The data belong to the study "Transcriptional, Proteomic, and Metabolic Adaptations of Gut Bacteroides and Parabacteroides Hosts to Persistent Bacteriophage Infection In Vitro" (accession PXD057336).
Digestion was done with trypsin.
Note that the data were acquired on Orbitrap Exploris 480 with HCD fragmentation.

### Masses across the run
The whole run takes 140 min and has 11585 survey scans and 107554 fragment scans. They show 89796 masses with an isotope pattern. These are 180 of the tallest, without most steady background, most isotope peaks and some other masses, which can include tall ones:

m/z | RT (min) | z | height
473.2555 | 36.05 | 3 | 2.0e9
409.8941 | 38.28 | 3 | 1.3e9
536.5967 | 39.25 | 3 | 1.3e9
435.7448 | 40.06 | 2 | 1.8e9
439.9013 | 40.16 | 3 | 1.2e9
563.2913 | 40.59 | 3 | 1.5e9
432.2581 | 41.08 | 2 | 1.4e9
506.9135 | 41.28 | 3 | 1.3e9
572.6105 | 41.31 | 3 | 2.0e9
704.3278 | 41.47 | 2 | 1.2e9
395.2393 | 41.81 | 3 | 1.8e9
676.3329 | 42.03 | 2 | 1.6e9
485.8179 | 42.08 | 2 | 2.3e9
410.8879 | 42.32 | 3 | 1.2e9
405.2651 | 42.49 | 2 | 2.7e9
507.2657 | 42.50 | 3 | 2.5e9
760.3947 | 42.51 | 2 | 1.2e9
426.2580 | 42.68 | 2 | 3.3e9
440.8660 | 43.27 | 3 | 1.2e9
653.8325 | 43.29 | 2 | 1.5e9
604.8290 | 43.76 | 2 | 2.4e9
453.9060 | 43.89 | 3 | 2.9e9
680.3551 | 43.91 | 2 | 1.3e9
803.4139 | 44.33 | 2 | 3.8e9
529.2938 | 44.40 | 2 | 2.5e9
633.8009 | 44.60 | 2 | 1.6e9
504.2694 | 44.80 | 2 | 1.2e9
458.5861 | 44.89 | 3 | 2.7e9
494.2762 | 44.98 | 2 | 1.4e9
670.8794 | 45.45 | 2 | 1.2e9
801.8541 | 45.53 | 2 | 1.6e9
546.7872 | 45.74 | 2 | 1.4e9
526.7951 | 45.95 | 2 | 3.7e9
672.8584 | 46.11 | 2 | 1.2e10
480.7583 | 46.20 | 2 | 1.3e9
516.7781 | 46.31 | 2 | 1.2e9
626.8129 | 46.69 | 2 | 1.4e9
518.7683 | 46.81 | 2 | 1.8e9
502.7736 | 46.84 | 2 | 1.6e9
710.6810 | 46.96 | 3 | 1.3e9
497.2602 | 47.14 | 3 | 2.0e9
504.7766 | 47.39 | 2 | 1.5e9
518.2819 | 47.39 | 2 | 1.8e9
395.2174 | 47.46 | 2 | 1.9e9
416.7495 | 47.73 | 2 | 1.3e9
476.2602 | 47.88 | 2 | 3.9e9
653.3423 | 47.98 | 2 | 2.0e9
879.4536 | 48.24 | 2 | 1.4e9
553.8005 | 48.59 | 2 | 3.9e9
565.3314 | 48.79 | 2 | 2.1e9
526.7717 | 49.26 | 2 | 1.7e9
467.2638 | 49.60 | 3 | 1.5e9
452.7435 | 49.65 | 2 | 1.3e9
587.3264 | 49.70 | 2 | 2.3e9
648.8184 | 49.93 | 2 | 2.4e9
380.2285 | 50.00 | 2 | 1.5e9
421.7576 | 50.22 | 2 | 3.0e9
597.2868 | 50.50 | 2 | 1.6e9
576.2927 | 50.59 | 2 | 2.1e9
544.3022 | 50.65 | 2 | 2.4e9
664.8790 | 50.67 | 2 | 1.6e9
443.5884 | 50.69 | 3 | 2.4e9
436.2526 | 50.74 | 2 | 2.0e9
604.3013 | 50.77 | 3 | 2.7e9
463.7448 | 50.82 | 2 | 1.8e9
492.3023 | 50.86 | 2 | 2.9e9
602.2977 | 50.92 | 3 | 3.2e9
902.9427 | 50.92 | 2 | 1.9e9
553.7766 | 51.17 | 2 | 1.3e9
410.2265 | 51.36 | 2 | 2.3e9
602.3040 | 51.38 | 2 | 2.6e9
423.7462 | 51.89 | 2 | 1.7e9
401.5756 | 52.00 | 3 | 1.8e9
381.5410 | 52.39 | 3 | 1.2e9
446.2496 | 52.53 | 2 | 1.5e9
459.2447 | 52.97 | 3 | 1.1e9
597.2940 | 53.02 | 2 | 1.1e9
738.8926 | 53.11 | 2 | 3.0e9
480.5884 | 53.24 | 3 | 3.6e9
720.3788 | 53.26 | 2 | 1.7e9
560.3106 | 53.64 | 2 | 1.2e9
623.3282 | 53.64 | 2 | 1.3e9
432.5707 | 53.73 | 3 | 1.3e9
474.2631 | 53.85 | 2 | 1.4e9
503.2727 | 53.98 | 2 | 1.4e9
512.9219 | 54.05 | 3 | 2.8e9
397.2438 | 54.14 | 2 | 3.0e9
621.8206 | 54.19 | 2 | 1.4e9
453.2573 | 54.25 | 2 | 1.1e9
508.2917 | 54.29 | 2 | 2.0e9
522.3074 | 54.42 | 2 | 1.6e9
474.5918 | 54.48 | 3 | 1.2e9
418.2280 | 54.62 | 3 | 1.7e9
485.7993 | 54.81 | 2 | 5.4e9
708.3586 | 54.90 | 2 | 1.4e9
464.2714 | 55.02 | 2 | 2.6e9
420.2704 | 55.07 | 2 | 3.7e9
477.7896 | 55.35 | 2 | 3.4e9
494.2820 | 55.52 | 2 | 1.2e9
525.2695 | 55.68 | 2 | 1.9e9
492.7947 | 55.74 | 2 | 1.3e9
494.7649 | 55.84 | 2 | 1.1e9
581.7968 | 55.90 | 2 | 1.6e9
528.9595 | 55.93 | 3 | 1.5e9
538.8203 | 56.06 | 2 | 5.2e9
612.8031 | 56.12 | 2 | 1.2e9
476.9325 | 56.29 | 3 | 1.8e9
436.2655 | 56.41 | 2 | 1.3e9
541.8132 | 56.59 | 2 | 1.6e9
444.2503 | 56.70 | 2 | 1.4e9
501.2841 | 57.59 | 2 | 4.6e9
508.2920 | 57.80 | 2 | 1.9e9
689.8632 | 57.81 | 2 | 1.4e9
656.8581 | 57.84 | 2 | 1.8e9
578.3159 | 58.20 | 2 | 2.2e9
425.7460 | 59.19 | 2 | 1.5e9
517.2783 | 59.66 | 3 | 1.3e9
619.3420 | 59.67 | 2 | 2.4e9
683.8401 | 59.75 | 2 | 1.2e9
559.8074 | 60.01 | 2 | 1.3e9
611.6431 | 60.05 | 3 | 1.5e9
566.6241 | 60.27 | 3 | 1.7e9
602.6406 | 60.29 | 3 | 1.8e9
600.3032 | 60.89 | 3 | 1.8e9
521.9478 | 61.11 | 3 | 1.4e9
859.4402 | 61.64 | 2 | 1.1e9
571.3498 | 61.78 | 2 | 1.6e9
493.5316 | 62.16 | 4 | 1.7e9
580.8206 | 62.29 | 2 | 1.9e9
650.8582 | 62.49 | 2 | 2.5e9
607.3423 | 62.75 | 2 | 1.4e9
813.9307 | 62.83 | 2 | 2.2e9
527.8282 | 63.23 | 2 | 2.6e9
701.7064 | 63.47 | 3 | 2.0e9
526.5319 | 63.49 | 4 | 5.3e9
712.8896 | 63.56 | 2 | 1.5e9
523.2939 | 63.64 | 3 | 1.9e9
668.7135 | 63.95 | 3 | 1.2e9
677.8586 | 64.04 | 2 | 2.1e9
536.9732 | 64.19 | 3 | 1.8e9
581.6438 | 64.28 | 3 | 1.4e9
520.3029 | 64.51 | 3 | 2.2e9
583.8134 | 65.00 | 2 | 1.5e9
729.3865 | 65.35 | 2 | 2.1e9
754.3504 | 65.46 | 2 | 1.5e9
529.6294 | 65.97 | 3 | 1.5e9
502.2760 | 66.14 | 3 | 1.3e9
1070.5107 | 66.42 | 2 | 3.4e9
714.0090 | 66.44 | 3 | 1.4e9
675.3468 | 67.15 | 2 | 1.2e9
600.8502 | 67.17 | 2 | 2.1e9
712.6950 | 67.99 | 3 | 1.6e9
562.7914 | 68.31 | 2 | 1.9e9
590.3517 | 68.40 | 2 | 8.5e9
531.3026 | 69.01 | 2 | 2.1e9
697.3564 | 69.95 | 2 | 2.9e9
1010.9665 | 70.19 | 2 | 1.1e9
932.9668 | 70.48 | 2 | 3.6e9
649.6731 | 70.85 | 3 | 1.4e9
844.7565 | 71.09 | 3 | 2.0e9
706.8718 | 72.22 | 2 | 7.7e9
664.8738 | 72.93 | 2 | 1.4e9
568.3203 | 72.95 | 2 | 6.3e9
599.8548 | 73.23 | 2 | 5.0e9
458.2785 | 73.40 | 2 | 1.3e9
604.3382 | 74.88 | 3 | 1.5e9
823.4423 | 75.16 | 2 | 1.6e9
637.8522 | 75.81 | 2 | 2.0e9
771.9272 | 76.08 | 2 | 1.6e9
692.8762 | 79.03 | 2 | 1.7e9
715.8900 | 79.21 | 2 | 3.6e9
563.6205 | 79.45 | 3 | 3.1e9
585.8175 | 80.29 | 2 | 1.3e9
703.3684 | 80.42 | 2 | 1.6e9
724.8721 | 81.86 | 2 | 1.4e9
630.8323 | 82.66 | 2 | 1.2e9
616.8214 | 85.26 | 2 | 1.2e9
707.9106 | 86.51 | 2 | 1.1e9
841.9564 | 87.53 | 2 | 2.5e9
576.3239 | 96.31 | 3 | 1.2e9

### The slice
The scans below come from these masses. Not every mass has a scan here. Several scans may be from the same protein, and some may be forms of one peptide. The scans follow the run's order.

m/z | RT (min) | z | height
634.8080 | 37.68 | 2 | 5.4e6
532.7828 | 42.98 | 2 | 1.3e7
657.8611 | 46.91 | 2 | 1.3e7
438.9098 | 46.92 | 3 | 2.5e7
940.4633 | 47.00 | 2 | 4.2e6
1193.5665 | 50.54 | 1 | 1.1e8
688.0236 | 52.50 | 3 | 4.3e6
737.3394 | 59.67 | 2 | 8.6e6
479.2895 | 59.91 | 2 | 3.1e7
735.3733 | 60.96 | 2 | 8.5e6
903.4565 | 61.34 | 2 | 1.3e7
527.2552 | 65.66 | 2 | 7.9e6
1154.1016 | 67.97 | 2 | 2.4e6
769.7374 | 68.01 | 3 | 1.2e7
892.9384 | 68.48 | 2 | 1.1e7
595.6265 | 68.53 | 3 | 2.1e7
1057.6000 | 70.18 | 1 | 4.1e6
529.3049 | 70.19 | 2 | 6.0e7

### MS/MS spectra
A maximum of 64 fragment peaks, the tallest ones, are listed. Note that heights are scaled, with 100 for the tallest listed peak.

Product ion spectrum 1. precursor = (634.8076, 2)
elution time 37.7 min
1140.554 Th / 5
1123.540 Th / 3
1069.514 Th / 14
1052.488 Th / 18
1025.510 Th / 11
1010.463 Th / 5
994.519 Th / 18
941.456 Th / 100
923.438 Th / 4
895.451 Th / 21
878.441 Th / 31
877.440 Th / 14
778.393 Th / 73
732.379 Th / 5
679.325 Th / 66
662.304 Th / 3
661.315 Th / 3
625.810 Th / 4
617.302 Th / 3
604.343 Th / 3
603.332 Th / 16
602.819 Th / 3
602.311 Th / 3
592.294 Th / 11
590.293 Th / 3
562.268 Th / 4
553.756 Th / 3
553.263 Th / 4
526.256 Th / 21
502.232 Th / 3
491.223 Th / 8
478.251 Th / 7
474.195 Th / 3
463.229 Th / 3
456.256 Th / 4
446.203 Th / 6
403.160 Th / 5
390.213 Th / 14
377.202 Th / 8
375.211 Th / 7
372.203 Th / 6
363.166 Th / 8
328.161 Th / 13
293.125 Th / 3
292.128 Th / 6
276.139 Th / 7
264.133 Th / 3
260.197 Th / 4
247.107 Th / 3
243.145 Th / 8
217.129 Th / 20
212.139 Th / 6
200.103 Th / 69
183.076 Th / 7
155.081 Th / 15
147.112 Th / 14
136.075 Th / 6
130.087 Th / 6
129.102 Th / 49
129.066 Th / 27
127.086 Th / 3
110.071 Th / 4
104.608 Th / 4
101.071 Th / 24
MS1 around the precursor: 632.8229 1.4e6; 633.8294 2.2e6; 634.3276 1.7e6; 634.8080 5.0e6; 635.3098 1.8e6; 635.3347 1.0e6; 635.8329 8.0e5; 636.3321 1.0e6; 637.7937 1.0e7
Peptide matches:
1. GAAQYVSNTTEK, 0.99
From: SusD family protein (BILFYP9_04036, A0A6N2X0C2, Bacteroides intestinalis)
Annotated peaks:
mz,ion
941.46,y8
778.39,y7
200.10,b3
679.33,y6
129.10,y1-H2O
129.07,b2
101.07,a2
526.26,y9-H2O++
1052.49,y9-NH3
147.11,y1
1069.51,y9
328.16,b4
592.29,y5
377.20,y3
491.22,b5
363.17,internal-AQY
478.25,y4
136.08,imm. Y
130.09,y1-NH3
292.13,internal-QY
1140.55,y10
923.44,y8-H2O
562.27,y10-NH3++
662.30,y6-NH3
463.23,a5
474.20,b5-NH3
264.13,internal-QY-CO
590.29,b6
661.32,y6-H2O
Further peaks fit a co-eluting peptide: M[Oxidation]KVYQTNEIK [z=2] - y2 260.20, b2 276.14, y7 895.45, y8 994.52, b8 1010.46, b9 1123.54

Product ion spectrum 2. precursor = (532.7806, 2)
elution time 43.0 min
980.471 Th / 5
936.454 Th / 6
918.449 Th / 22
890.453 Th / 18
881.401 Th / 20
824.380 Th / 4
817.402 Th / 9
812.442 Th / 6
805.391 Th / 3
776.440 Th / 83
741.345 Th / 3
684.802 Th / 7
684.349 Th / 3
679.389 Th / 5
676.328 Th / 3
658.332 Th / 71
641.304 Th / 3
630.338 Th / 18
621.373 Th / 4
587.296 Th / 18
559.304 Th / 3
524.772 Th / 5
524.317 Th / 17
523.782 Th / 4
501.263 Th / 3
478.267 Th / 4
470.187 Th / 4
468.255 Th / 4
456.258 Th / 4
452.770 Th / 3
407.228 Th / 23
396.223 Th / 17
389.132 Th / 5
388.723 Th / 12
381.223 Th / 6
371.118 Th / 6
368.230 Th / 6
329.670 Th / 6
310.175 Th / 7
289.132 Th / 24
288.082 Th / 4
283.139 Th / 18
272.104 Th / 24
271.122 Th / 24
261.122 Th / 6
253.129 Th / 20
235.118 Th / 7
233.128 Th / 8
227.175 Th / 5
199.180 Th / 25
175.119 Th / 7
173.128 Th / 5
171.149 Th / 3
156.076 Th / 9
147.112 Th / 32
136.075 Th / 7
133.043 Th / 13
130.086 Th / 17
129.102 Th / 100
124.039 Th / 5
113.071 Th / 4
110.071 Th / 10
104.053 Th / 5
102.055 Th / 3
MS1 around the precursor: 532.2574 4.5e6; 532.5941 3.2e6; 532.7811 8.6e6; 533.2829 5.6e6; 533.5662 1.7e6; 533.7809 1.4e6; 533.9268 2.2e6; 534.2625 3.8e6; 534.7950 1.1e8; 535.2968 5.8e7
Peptide matches:
1. RDLAMAPYK, 0.99
From: SusD family protein (BILFYP9_04036, A0A6N2X0C2, Bacteroides intestinalis)
Annotated peaks:
mz,ion
129.10,y1-H2O
658.33,b6
147.11,y1
407.23,y3
918.45,b8
587.30,b5
630.34,a6
890.45,a8
130.09,y1-NH3
136.08,imm. Y
310.18,y2
329.67,b6++
104.05,imm. M
478.27,y4
456.26,b4
559.30,a5
641.30,b6-NH3

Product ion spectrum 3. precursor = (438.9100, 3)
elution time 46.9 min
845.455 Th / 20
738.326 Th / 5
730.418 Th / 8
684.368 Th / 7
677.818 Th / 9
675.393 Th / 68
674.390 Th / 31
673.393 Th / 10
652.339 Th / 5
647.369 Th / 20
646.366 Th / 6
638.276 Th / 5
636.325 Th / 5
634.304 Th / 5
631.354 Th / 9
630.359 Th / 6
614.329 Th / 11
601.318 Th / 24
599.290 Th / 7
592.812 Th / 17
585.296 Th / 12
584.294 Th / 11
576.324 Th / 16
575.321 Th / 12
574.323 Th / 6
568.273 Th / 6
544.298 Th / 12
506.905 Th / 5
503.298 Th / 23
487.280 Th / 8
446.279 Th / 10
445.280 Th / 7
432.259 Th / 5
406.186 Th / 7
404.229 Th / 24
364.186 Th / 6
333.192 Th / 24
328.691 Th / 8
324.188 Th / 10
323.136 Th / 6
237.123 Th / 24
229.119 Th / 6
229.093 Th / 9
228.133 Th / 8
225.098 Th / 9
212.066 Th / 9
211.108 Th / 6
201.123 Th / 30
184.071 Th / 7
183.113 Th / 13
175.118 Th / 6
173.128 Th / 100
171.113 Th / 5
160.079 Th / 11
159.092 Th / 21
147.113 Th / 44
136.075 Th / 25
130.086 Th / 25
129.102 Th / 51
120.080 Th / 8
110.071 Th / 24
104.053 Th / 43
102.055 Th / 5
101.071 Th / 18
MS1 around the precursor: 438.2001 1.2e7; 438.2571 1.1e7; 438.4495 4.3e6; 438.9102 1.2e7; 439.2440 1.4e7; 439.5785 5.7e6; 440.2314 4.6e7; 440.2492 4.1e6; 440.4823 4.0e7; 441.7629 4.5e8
Peptide matches:
1. LNNKDVQVAWK, 0.99
From: SusD family protein (BILFYP9_04036, A0A6N2X0C2, Bacteroides intestinalis)
Annotated peaks:
mz,ion
129.10,y1-H2O
147.11,y1
130.09,y1-NH3
333.19,y2
404.23,y3
601.32,y10++
503.30,y4
159.09,imm. W
845.46,y7
101.07,imm. Q
592.81,y10-NH3++
585.30,b5
544.30,y9++
614.33,y5-NH3
631.35,y5
730.42,y6
228.13,b2
487.28,y8++
684.37,b6
211.11,b2-NH3
568.27,b5-NH3

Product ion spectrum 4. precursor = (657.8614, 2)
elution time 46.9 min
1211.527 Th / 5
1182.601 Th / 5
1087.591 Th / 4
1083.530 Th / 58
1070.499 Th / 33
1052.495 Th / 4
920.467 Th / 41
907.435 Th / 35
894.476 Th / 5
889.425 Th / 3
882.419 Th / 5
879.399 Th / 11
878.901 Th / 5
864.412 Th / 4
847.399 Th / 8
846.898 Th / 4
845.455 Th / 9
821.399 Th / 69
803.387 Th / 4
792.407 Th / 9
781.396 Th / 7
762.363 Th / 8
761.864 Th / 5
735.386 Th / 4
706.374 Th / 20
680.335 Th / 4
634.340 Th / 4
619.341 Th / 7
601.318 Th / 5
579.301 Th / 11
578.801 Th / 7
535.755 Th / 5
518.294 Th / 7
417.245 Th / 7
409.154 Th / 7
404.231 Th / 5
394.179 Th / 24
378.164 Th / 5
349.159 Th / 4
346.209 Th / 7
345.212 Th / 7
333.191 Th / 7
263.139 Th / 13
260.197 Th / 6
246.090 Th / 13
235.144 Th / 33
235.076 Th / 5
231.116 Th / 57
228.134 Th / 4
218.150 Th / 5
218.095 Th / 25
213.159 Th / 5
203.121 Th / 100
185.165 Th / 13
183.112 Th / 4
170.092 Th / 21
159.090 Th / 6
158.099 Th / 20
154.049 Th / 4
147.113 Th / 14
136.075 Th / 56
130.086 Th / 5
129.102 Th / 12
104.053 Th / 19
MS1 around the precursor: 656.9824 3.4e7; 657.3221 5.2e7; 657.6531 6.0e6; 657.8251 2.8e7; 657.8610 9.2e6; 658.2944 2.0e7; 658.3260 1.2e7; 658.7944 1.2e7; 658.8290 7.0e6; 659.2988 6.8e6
Same neutral mass as scan 3, in a different charge state and at about the same time. Shared peaks include scan 3's b2, y1, y2, y3, y7 and y10++.
Peptide matches:
1. LNNKDVQVAWK, 0.90
From: SusD family protein (BILFYP9_04036, A0A6N2X0C2, Bacteroides intestinalis)
Annotated peaks:
mz,ion
147.11,y1
129.10,y1-H2O
845.46,y7
333.19,y2
159.09,imm. W
130.09,y1-NH3
894.48,b8-NH3
404.23,y3
601.32,y10++
228.13,b2
1087.59,y9
Further peaks fit a co-eluting peptide: MVYVDSTTAQAK [z=2] - y2 218.15, b2 231.12, y3 346.21, b3 394.18, y4 417.25, y5 518.29, y6 619.34, y7 706.37, y8 821.40, y9 920.47, y10 1083.53, y11 1182.60

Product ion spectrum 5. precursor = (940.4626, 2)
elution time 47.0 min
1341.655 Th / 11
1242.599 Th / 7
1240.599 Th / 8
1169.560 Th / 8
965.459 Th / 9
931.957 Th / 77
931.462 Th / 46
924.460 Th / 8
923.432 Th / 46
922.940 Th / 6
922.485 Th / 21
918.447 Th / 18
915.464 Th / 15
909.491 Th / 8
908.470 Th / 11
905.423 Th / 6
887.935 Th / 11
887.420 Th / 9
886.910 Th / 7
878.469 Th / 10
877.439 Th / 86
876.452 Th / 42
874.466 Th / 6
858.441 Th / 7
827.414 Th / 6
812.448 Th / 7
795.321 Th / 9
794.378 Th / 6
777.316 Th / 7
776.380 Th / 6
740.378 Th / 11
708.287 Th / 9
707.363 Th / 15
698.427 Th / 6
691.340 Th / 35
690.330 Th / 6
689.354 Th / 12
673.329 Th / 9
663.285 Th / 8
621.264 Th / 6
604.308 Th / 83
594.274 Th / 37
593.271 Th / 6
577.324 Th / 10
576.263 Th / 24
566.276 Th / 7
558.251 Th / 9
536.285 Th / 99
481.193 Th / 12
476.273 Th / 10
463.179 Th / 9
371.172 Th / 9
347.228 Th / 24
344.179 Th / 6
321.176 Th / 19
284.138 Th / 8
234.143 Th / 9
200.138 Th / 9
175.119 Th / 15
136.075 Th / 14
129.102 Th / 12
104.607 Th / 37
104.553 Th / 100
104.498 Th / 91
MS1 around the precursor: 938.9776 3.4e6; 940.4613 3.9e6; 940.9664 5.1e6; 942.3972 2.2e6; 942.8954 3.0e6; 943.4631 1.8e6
Peptide matches:
1. ASYSLTADRGPANVTNSR, 0.60
From: TonB-dependent Receptor Plug Domain protein (BILFYP9_00446, A0A6N2R5R0, Bacteroides intestinalis), if the peptide is right
Annotated peaks:
mz,ion
536.29,y10++
931.96,p-NH3++
931.46,p-H2O++
915.46,y9
175.12,y1
136.08,imm. Y
1341.66,y13-NH3
673.33,y6-NH3
965.46,b9
1240.60,y12-NH3
1169.56,y11-NH3
858.44,y8

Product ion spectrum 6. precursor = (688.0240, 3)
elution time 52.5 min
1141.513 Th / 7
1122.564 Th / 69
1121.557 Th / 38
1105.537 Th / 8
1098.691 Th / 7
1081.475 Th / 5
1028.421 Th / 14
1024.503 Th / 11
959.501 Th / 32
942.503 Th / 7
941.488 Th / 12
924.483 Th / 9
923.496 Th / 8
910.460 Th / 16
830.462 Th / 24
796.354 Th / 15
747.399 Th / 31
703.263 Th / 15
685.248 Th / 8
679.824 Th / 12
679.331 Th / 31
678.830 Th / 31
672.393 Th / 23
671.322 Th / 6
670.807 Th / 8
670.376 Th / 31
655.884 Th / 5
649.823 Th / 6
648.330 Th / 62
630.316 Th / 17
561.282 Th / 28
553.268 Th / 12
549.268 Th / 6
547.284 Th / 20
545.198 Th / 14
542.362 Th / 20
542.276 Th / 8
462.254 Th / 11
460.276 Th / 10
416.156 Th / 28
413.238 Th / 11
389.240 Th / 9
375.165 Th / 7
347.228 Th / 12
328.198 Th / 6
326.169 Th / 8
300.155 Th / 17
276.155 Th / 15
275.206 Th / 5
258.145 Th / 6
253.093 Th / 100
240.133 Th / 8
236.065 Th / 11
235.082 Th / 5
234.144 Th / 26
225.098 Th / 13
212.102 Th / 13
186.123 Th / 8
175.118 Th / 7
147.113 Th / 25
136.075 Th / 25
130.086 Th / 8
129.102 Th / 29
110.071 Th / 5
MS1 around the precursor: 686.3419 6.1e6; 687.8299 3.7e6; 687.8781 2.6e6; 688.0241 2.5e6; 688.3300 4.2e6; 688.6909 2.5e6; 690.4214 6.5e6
Peptide matches:
1. QKAPGTLGSTPNYVTGEVSR, 0.90
From: TonB-dependent Receptor Plug Domain protein (BILFYP9_00446, A0A6N2R5R0, Bacteroides intestinalis)
Annotated peaks:
mz,ion
648.33,y6
1121.56,y10
747.40,y7
561.28,y10++
136.08,imm. Y
547.28,y5
630.32,y6-H2O
910.46,y8
462.25,b10-H2O++
1024.50,y9
924.48,b10-NH3
923.50,b10-H2O
240.13,b2-NH3
175.12,y1
375.17,internal-PNY
328.20,b3
649.82,b13-NH3++
258.15,internal-LGS
Further peaks fit a co-eluting peptide: DHYEGTPLDISK [z=2] - y1 147.11, y2 234.14, b2 253.09, y3 347.23, b3 416.16, b4 545.20, y6 672.39, b6 703.26, y8 830.46, y9 959.50, y10 1122.56, b10 1141.51

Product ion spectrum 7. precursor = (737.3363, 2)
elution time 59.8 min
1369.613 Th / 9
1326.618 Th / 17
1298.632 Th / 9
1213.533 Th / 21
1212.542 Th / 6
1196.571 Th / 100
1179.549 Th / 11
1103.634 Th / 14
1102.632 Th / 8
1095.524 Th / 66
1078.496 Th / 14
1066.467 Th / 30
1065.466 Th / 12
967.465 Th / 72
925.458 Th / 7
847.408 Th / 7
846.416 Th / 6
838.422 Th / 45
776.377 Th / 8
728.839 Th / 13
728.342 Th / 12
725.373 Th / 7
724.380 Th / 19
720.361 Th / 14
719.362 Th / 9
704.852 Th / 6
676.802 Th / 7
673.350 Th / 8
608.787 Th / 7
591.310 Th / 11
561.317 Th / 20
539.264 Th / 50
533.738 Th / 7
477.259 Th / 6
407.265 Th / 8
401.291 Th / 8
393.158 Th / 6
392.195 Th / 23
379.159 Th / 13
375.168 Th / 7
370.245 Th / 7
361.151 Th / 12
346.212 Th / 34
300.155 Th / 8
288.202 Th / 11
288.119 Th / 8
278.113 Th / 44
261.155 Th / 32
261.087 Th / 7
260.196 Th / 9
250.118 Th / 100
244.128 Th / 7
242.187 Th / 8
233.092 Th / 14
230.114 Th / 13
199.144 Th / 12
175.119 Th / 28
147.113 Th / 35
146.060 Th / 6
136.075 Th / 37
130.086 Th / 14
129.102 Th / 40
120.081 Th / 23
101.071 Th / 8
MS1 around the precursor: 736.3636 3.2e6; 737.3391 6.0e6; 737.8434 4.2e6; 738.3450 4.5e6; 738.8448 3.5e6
Peptide matches:
1. NYTQENYC[Carbamidomethyl]ILR, 0.45
2. NYTQENYC[Carbamidomethyl]LLR, 0.45
From: SusD family protein (BILFYP9_04036, A0A6N2X0C2, Bacteroides intestinalis)
Annotated peaks, taking the likeliest candidate:
mz,ion
1196.57,y9
250.12,a2
967.47,y7
1095.52,y8
539.26,y8-H2O++
838.42,y6
278.11,b2
136.08,imm. Y
175.12,y1
561.32,y4
724.38,y5
1078.50,y8-NH3
230.11,internal-TQ
379.16,b3
728.84,p-H2O++ iso1
728.34,p-H2O++
361.15,b3-H2O
288.20,y2
1179.55,y9-NH3
401.29,y3
101.07,imm. Q
261.09,b2-NH3

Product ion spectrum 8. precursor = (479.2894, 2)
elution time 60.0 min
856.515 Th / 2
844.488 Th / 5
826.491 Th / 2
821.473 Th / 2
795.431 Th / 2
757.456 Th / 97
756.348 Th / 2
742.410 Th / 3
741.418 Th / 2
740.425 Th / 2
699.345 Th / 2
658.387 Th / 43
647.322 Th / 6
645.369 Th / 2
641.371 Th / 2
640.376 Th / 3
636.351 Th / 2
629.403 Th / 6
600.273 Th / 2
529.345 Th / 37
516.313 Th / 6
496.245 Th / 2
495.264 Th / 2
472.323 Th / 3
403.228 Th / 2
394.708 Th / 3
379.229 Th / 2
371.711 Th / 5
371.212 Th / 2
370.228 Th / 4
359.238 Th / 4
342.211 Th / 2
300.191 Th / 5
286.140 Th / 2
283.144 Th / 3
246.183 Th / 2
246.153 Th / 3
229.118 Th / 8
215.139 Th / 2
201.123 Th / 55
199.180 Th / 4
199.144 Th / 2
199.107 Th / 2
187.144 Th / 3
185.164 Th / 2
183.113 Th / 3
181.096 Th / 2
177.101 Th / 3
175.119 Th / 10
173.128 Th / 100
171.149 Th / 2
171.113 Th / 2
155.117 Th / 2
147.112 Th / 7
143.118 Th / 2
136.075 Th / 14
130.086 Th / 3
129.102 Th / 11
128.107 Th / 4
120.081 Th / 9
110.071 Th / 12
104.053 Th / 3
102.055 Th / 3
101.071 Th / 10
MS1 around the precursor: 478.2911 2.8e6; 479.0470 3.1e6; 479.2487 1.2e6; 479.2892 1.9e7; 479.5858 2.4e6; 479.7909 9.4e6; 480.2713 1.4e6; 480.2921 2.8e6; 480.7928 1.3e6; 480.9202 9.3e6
Peptide matches:
1. TVVEGILAR, 0.99
From: SusD family protein (BILFYP9_04036, A0A6N2X0C2, Bacteroides intestinalis)
Annotated peaks:
mz,ion
173.13,a2
757.46,y7
201.12,b2
658.39,y6
529.35,y5
175.12,y1
229.12,internal-VE
300.19,b3
359.24,y3
370.23,y7-H2O++
472.32,y4
102.06,imm. E
183.11,b2-H2O
246.15,y2
640.38,y6-H2O
199.14,internal-VV
286.14,internal-VEG
143.12,internal-GI-CO
342.21,y3-NH3
379.23,y7++
740.43,y7-NH3
171.15,internal-VV-CO
856.52,y8
171.11,internal-GI

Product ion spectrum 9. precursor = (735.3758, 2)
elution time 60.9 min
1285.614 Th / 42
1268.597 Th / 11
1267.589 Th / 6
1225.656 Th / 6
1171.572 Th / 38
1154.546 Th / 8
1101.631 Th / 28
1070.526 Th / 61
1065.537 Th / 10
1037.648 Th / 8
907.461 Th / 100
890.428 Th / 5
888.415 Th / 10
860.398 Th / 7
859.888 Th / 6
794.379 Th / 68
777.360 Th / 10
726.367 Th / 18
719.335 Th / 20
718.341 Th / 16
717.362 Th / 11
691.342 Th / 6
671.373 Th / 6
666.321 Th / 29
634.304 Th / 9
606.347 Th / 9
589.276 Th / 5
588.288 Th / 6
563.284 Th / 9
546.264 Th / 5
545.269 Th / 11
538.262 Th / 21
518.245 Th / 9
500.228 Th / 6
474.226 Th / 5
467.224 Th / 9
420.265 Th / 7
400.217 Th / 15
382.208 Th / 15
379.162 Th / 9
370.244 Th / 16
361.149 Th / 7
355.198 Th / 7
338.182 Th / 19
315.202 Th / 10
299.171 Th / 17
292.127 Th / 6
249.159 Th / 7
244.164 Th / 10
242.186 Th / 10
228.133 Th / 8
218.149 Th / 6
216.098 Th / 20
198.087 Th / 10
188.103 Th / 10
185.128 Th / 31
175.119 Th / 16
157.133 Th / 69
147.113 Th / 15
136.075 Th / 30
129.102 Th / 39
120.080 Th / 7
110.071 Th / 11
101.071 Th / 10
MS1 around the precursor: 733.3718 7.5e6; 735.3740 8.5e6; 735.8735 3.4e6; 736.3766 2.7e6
Peptide matches:
1. AINTYLQQAEYR, 0.99
From: TonB-dependent Receptor Plug Domain protein (BILFYP9_00446, A0A6N2R5R0, Bacteroides intestinalis)
Annotated peaks:
mz,ion
907.46,y7
157.13,a2
794.38,y6
1070.53,y8
1285.61,y10
1171.57,y9
185.13,b2
136.08,imm. Y
666.32,y5
538.26,y4
216.10,internal-NT
338.18,y2
726.37,p-H2O++
299.17,b3
175.12,y1
382.21,b4-H2O
400.22,b4
545.27,b5-H2O
1268.60,y10-NH3
188.10,internal-NT-CO
198.09,internal-NT-H2O
101.07,imm. Q
467.22,y3
634.30,y10-H2O++
563.28,b5
379.16,internal-NTY
228.13,internal-IN
1154.55,y9-NH3
361.15,internal-NTY-H2O
691.34,y11-NH3++
890.43,y7-NH3

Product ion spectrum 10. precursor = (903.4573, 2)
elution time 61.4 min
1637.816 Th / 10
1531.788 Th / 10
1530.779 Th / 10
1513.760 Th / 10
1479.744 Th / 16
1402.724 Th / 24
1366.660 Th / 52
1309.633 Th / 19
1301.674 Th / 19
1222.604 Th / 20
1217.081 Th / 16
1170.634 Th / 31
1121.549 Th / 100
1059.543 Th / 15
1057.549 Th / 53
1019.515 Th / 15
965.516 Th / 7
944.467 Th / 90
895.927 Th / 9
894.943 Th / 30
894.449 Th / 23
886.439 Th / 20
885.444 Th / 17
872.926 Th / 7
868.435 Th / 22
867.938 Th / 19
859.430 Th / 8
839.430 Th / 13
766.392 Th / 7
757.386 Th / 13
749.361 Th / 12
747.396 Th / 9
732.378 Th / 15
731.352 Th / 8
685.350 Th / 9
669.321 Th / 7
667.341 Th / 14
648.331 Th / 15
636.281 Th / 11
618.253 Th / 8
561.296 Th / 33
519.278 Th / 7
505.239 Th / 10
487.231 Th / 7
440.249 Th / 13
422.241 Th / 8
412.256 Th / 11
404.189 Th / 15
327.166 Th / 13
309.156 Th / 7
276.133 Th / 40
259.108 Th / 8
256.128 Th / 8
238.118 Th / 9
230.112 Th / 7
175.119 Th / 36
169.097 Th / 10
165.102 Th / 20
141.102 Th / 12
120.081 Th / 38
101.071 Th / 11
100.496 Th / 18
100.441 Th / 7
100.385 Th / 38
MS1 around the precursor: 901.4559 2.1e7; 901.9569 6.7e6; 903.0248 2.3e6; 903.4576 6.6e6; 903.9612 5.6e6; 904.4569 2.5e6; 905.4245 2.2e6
Relative to scan 6, this peptide measures about 256.15 Da lighter. The peaks in common include scan 6's y1, y6, y7 and y10.
Peptide matches:
1. APGTLGSTPNYVTGEVSR, 0.99
From: TonB-dependent Receptor Plug Domain protein (BILFYP9_00446, A0A6N2R5R0, Bacteroides intestinalis)
Annotated peaks:
mz,ion
1121.55,y10
1366.66,y13
175.12,y1
894.94,p-NH3++
894.45,p-H2O++
868.44,y17++ iso1
1222.60,y11
1309.63,y12
867.94,y17++
1479.74,y14
648.33,y6
667.34,b8-H2O
440.25,b5
327.17,b4
141.10,a2
412.26,a5
1637.82,y16
169.10,b2
685.35,b8
238.12,internal-PGT-H2O
747.40,y7
256.13,internal-PGT
859.43,y17-NH3++
422.24,b5-H2O
309.16,b4-H2O
Further peaks fit a co-eluting peptide: FQQTMILPDNVDKEK [z=2] - b2 276.13, b3 404.19, b4 505.24, y4 519.28, b5 636.28, b6 749.36, y8 944.47, y9 1057.55, y10 1170.63, y11 1301.67, y12 1402.72, y13 1530.78

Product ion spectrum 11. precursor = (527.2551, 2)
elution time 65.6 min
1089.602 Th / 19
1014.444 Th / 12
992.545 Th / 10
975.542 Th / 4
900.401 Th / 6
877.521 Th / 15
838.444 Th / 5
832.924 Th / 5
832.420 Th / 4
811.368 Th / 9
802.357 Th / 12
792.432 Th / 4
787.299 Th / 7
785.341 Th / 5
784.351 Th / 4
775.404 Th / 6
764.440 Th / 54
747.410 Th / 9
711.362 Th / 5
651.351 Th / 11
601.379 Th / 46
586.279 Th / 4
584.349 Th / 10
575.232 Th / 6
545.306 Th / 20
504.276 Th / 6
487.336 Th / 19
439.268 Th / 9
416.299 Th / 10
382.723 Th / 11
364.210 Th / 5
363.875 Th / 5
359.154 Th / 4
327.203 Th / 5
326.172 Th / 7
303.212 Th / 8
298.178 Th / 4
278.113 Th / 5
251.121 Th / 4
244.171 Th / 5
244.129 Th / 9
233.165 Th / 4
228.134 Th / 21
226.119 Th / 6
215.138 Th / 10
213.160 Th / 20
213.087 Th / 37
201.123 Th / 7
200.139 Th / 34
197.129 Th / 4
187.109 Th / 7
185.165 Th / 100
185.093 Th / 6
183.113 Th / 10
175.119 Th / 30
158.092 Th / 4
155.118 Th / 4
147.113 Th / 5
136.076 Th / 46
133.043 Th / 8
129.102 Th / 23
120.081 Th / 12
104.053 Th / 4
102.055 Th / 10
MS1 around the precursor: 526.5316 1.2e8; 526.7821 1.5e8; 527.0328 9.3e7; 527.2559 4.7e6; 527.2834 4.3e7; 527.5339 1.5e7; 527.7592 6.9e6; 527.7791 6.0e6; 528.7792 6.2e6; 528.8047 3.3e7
Peptide matches:
1. ELC[Carbamidomethyl]FESLR, 0.90
From: SusD family protein (BILFYP9_04036, A0A6N2X0C2, Bacteroides intestinalis)
Annotated peaks:
mz,ion
175.12,y1
120.08,imm. F
651.35,y5
215.14,a2
102.06,a1
811.37,y6
244.13,y4-NH3++
133.04,imm. C(cam)
326.17,y5++
504.28,y4
158.09,y1-NH3
Further peaks fit a co-eluting peptide: VINLDKDSEPDIYNAIKR [z=4] - b2 213.16, y2 303.21, b3 327.20, y3 416.30, y4 487.34, y5 601.38, y6 764.44, y7 877.52, y8 992.55, y9 1089.60

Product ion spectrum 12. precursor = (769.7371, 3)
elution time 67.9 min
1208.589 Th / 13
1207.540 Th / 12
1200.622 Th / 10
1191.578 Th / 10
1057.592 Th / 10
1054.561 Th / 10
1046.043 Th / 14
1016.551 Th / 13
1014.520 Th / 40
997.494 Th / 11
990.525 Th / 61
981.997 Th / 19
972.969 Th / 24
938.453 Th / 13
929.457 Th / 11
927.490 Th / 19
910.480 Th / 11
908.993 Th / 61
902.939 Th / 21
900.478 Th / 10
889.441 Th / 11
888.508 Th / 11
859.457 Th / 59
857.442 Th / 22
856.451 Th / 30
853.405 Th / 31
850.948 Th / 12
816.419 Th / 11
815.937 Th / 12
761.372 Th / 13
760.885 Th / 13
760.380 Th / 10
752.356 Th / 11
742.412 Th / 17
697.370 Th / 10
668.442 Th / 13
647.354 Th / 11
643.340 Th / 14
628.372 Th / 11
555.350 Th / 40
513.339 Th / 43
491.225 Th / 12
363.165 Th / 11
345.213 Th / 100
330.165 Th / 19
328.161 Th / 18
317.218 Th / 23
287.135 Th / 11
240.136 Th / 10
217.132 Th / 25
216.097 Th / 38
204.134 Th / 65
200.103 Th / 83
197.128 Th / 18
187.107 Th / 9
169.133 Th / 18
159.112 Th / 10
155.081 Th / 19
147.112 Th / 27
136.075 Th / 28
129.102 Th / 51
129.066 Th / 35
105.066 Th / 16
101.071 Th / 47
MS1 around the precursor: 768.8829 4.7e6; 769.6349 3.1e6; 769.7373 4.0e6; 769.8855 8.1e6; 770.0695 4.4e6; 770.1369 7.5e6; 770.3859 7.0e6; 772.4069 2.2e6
Relative to scan 1, the neutral mass is about 1038.59 Da heavier. Recurring here: scan 1's b2, b3, b4, b5 and y1.
Peptide matches:
1. GAAQYVSNTTEKNQFLPIPTK, 0.99
From: SusD family protein (BILFYP9_04036, A0A6N2X0C2, Bacteroides intestinalis)
Annotated peaks:
mz,ion
345.21,y3
200.10,b3
990.53,y17++
908.99,y16++
859.46,y15++
129.10,y1-H2O
101.07,a2
555.35,y5
129.07,b2
136.08,imm. Y
147.11,y1
982.00,b18++
328.16,b4
1046.04,y18-NH3++
850.95,y15-NH3++
491.23,b5
815.94,y14++
363.17,internal-AQY
1054.56,y18++
159.11,internal-VS-CO
900.48,y16-NH3++
187.11,internal-VS
Further peaks fit a co-eluting peptide: SQAEKVGDNYDKIEQVASVSANNDPVIGK [z=4] - y2 204.13, b2 216.10, b3 287.14, y3 317.22, y5 513.34, b6 643.34, y7 742.41, y8 856.45, y9 927.49, y10 1014.52, y12 1200.62

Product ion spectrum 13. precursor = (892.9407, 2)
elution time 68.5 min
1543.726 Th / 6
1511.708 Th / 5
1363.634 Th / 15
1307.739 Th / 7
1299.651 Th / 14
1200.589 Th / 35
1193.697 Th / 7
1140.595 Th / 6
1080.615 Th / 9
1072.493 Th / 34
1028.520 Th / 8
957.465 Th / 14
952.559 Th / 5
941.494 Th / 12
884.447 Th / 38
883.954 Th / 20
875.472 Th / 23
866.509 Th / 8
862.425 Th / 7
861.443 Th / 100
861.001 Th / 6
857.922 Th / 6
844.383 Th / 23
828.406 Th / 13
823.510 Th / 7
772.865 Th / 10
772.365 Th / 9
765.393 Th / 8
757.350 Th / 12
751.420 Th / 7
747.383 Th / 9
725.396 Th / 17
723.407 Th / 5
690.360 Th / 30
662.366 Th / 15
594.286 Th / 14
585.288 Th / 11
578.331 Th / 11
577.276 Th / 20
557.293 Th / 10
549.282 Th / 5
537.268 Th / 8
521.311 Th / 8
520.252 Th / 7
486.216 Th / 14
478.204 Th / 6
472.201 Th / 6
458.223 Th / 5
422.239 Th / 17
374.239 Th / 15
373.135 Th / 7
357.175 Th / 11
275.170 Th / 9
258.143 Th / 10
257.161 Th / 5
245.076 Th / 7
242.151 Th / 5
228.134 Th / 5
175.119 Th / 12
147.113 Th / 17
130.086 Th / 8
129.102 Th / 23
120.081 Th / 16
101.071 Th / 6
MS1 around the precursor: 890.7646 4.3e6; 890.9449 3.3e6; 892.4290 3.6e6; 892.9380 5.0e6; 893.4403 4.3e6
Peptide matches:
1. AGIDEVKDLSYGDFQK, 0.99
From: SusD family protein (BILFYP9_04036, A0A6N2X0C2, Bacteroides intestinalis)
Annotated peaks:
mz,ion
1200.59,y10
1072.49,y9
129.10,y1-H2O
844.38,y7
422.24,y3
147.11,y1
120.08,imm. F
1363.63,b13
594.29,y5
1299.65,y11
957.47,y8
486.22,b5
828.41,b8
757.35,y6
941.49,b9
357.18,b4
585.29,b6
772.87,y13++ iso1
258.14,y2-NH3
557.29,a6
275.17,y2
772.37,y13++
537.27,y4
130.09,y1-NH3
1028.52,b10
245.08,internal-DE
101.07,a2
1543.73,y13
458.22,a5
257.16,y2-H2O
242.15,b3

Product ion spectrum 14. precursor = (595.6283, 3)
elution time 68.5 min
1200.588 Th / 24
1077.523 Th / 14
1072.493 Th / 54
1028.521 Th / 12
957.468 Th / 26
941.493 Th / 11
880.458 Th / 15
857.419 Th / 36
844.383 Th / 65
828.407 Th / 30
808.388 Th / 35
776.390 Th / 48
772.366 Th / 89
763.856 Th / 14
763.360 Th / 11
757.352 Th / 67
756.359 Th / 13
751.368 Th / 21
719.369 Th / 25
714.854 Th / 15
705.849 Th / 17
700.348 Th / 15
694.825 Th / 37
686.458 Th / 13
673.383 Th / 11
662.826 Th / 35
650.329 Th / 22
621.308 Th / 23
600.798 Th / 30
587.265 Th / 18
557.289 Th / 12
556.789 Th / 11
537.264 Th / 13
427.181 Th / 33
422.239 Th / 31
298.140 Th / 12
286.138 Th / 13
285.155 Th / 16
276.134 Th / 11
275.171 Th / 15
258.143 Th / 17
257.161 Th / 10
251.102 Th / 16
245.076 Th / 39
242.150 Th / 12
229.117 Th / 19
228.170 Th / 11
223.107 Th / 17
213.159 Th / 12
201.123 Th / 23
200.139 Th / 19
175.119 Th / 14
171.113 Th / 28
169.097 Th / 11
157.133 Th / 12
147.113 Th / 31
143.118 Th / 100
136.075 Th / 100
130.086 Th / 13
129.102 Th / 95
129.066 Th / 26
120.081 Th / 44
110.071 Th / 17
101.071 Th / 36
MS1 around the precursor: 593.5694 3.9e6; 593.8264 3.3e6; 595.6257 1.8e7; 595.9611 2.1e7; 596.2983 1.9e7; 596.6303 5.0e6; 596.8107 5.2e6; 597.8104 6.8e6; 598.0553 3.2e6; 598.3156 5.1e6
Same neutral mass as scan 13, at another charge and at about the same time. The peaks in common include scan 13's y3, y4, y6, y7, y8, y9, y10 and y13++.
Peptide matches:
1. AGIDEVKDLSYGDFQK, 0.99
From: SusD family protein (BILFYP9_04036, A0A6N2X0C2, Bacteroides intestinalis)
Annotated peaks:
mz,ion
143.12,internal-GI-CO
136.08,imm. Y
129.10,y1-H2O
772.37,y13++
757.35,y6
844.38,y7
1072.49,y9
120.08,imm. F
245.08,internal-DE
101.07,a2
857.42,y15++
147.11,y1
422.24,y3
828.41,b8
600.80,y10++
171.11,internal-GI
129.07,b2
957.47,y8
1200.59,y10
201.12,internal-LS
650.33,y11++
229.12,internal-ID
223.11,internal-SY-CO
705.85,y12-H2O++
258.14,y2-NH3
251.10,internal-SY
714.85,y12++
275.17,y2
763.86,y13-NH3++
130.09,y1-NH3
537.26,y4
286.14,internal-GID
242.15,b3
1028.52,b10
228.17,internal-VK
763.36,y13-H2O++
941.49,b9
276.13,internal-FQ
257.16,y2-H2O

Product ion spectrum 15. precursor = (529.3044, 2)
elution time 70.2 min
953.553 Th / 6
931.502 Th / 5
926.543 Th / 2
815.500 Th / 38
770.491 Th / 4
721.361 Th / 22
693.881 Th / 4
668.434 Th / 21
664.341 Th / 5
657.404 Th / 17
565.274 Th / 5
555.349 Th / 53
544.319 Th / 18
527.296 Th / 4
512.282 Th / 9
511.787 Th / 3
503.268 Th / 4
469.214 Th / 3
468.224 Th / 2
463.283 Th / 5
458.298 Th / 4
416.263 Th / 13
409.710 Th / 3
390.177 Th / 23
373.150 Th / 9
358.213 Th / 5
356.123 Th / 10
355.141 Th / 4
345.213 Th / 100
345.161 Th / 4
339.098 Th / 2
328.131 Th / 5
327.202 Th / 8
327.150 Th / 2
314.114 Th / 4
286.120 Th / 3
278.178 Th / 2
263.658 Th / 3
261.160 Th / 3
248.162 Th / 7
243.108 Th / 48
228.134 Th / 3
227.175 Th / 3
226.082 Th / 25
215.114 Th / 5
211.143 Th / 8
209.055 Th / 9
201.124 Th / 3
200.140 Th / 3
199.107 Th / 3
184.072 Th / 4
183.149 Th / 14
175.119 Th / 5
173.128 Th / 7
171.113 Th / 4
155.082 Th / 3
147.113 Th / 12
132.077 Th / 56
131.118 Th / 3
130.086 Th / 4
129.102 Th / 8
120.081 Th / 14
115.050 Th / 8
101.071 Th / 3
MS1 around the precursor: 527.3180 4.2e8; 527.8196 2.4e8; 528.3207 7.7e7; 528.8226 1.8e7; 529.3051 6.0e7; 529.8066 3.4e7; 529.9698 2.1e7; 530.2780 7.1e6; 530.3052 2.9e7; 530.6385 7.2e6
Relative to scan 12, this peptide measures about 1249.60 Da lighter. The peaks in common include that scan's y1, y3 and y5.
Peptide matches:
1. NQFLPIPTK, 0.99
From: SusD family protein (BILFYP9_04036, A0A6N2X0C2, Bacteroides intestinalis)
Annotated peaks:
mz,ion
345.21,y3
555.35,y5
243.11,b2
815.50,y7
226.08,b2-NH3
390.18,b3
668.43,y6
120.08,imm. F
183.15,internal-LP-CO
147.11,y1
373.15,b3-NH3
211.14,internal-LP
327.20,y3-H2O
129.10,y1-H2O
248.16,y2
463.28,y8-H2O++
358.21,internal-FLP
215.11,a2
171.11,internal-PT-CO
130.09,y1-NH3
458.30,y4
199.11,internal-PT
261.16,internal-FL
101.07,imm. Q
278.18,y5++

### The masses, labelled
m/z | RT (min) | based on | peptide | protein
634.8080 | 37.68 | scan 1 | GAAQYVSNTTEK | SusD family protein (A0A6N2X0C2)
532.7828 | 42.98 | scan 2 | RDLAMAPYK | SusD family protein (A0A6N2X0C2)
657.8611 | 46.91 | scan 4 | LNNKDVQVAWK | SusD family protein (A0A6N2X0C2)
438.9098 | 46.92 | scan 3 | LNNKDVQVAWK | SusD family protein (A0A6N2X0C2)
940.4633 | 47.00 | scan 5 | ASYSLTADRGPANVTNSR (uncertain) | TonB-dependent Receptor Plug Domain protein (A0A6N2R5R0), if the peptide is right
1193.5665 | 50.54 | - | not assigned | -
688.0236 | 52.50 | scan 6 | QKAPGTLGSTPNYVTGEVSR | TonB-dependent Receptor Plug Domain protein (A0A6N2R5R0)
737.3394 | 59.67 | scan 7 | NYTQENYC[Carbamidomethyl]ILR (I or L uncertain) | SusD family protein (A0A6N2X0C2)
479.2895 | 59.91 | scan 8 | TVVEGILAR | SusD family protein (A0A6N2X0C2)
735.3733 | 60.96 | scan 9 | AINTYLQQAEYR | TonB-dependent Receptor Plug Domain protein (A0A6N2R5R0)
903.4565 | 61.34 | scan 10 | APGTLGSTPNYVTGEVSR | TonB-dependent Receptor Plug Domain protein (A0A6N2R5R0)
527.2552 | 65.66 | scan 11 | ELC[Carbamidomethyl]FESLR | SusD family protein (A0A6N2X0C2)
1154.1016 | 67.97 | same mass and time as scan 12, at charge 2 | GAAQYVSNTTEKNQFLPIPTK | SusD family protein (A0A6N2X0C2)
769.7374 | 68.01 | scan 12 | GAAQYVSNTTEKNQFLPIPTK | SusD family protein (A0A6N2X0C2)
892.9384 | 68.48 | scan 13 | AGIDEVKDLSYGDFQK | SusD family protein (A0A6N2X0C2)
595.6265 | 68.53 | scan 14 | AGIDEVKDLSYGDFQK | SusD family protein (A0A6N2X0C2)
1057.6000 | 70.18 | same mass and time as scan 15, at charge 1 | NQFLPIPTK | SusD family protein (A0A6N2X0C2)
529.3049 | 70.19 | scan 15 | NQFLPIPTK | SusD family protein (A0A6N2X0C2)

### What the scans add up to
- Scans 1, 2, 3, 4, 7, 8, 11, 12, 13, 14 and 15: 9 peptides of SusD family protein (BILFYP9_04036, A0A6N2X0C2, Bacteroides intestinalis). These scans cover residues 211-219, 337-356, 381-391, 425-440, 449-456 and 491-511 of its 526 residues.
- Scans 6, 9 and 10: 3 peptides of TonB-dependent Receptor Plug Domain protein (BILFYP9_00446, A0A6N2R5R0, Bacteroides intestinalis). These scans cover residues 239-250 and 328-347 of its 1011 residues. Scan 5 may belong here too.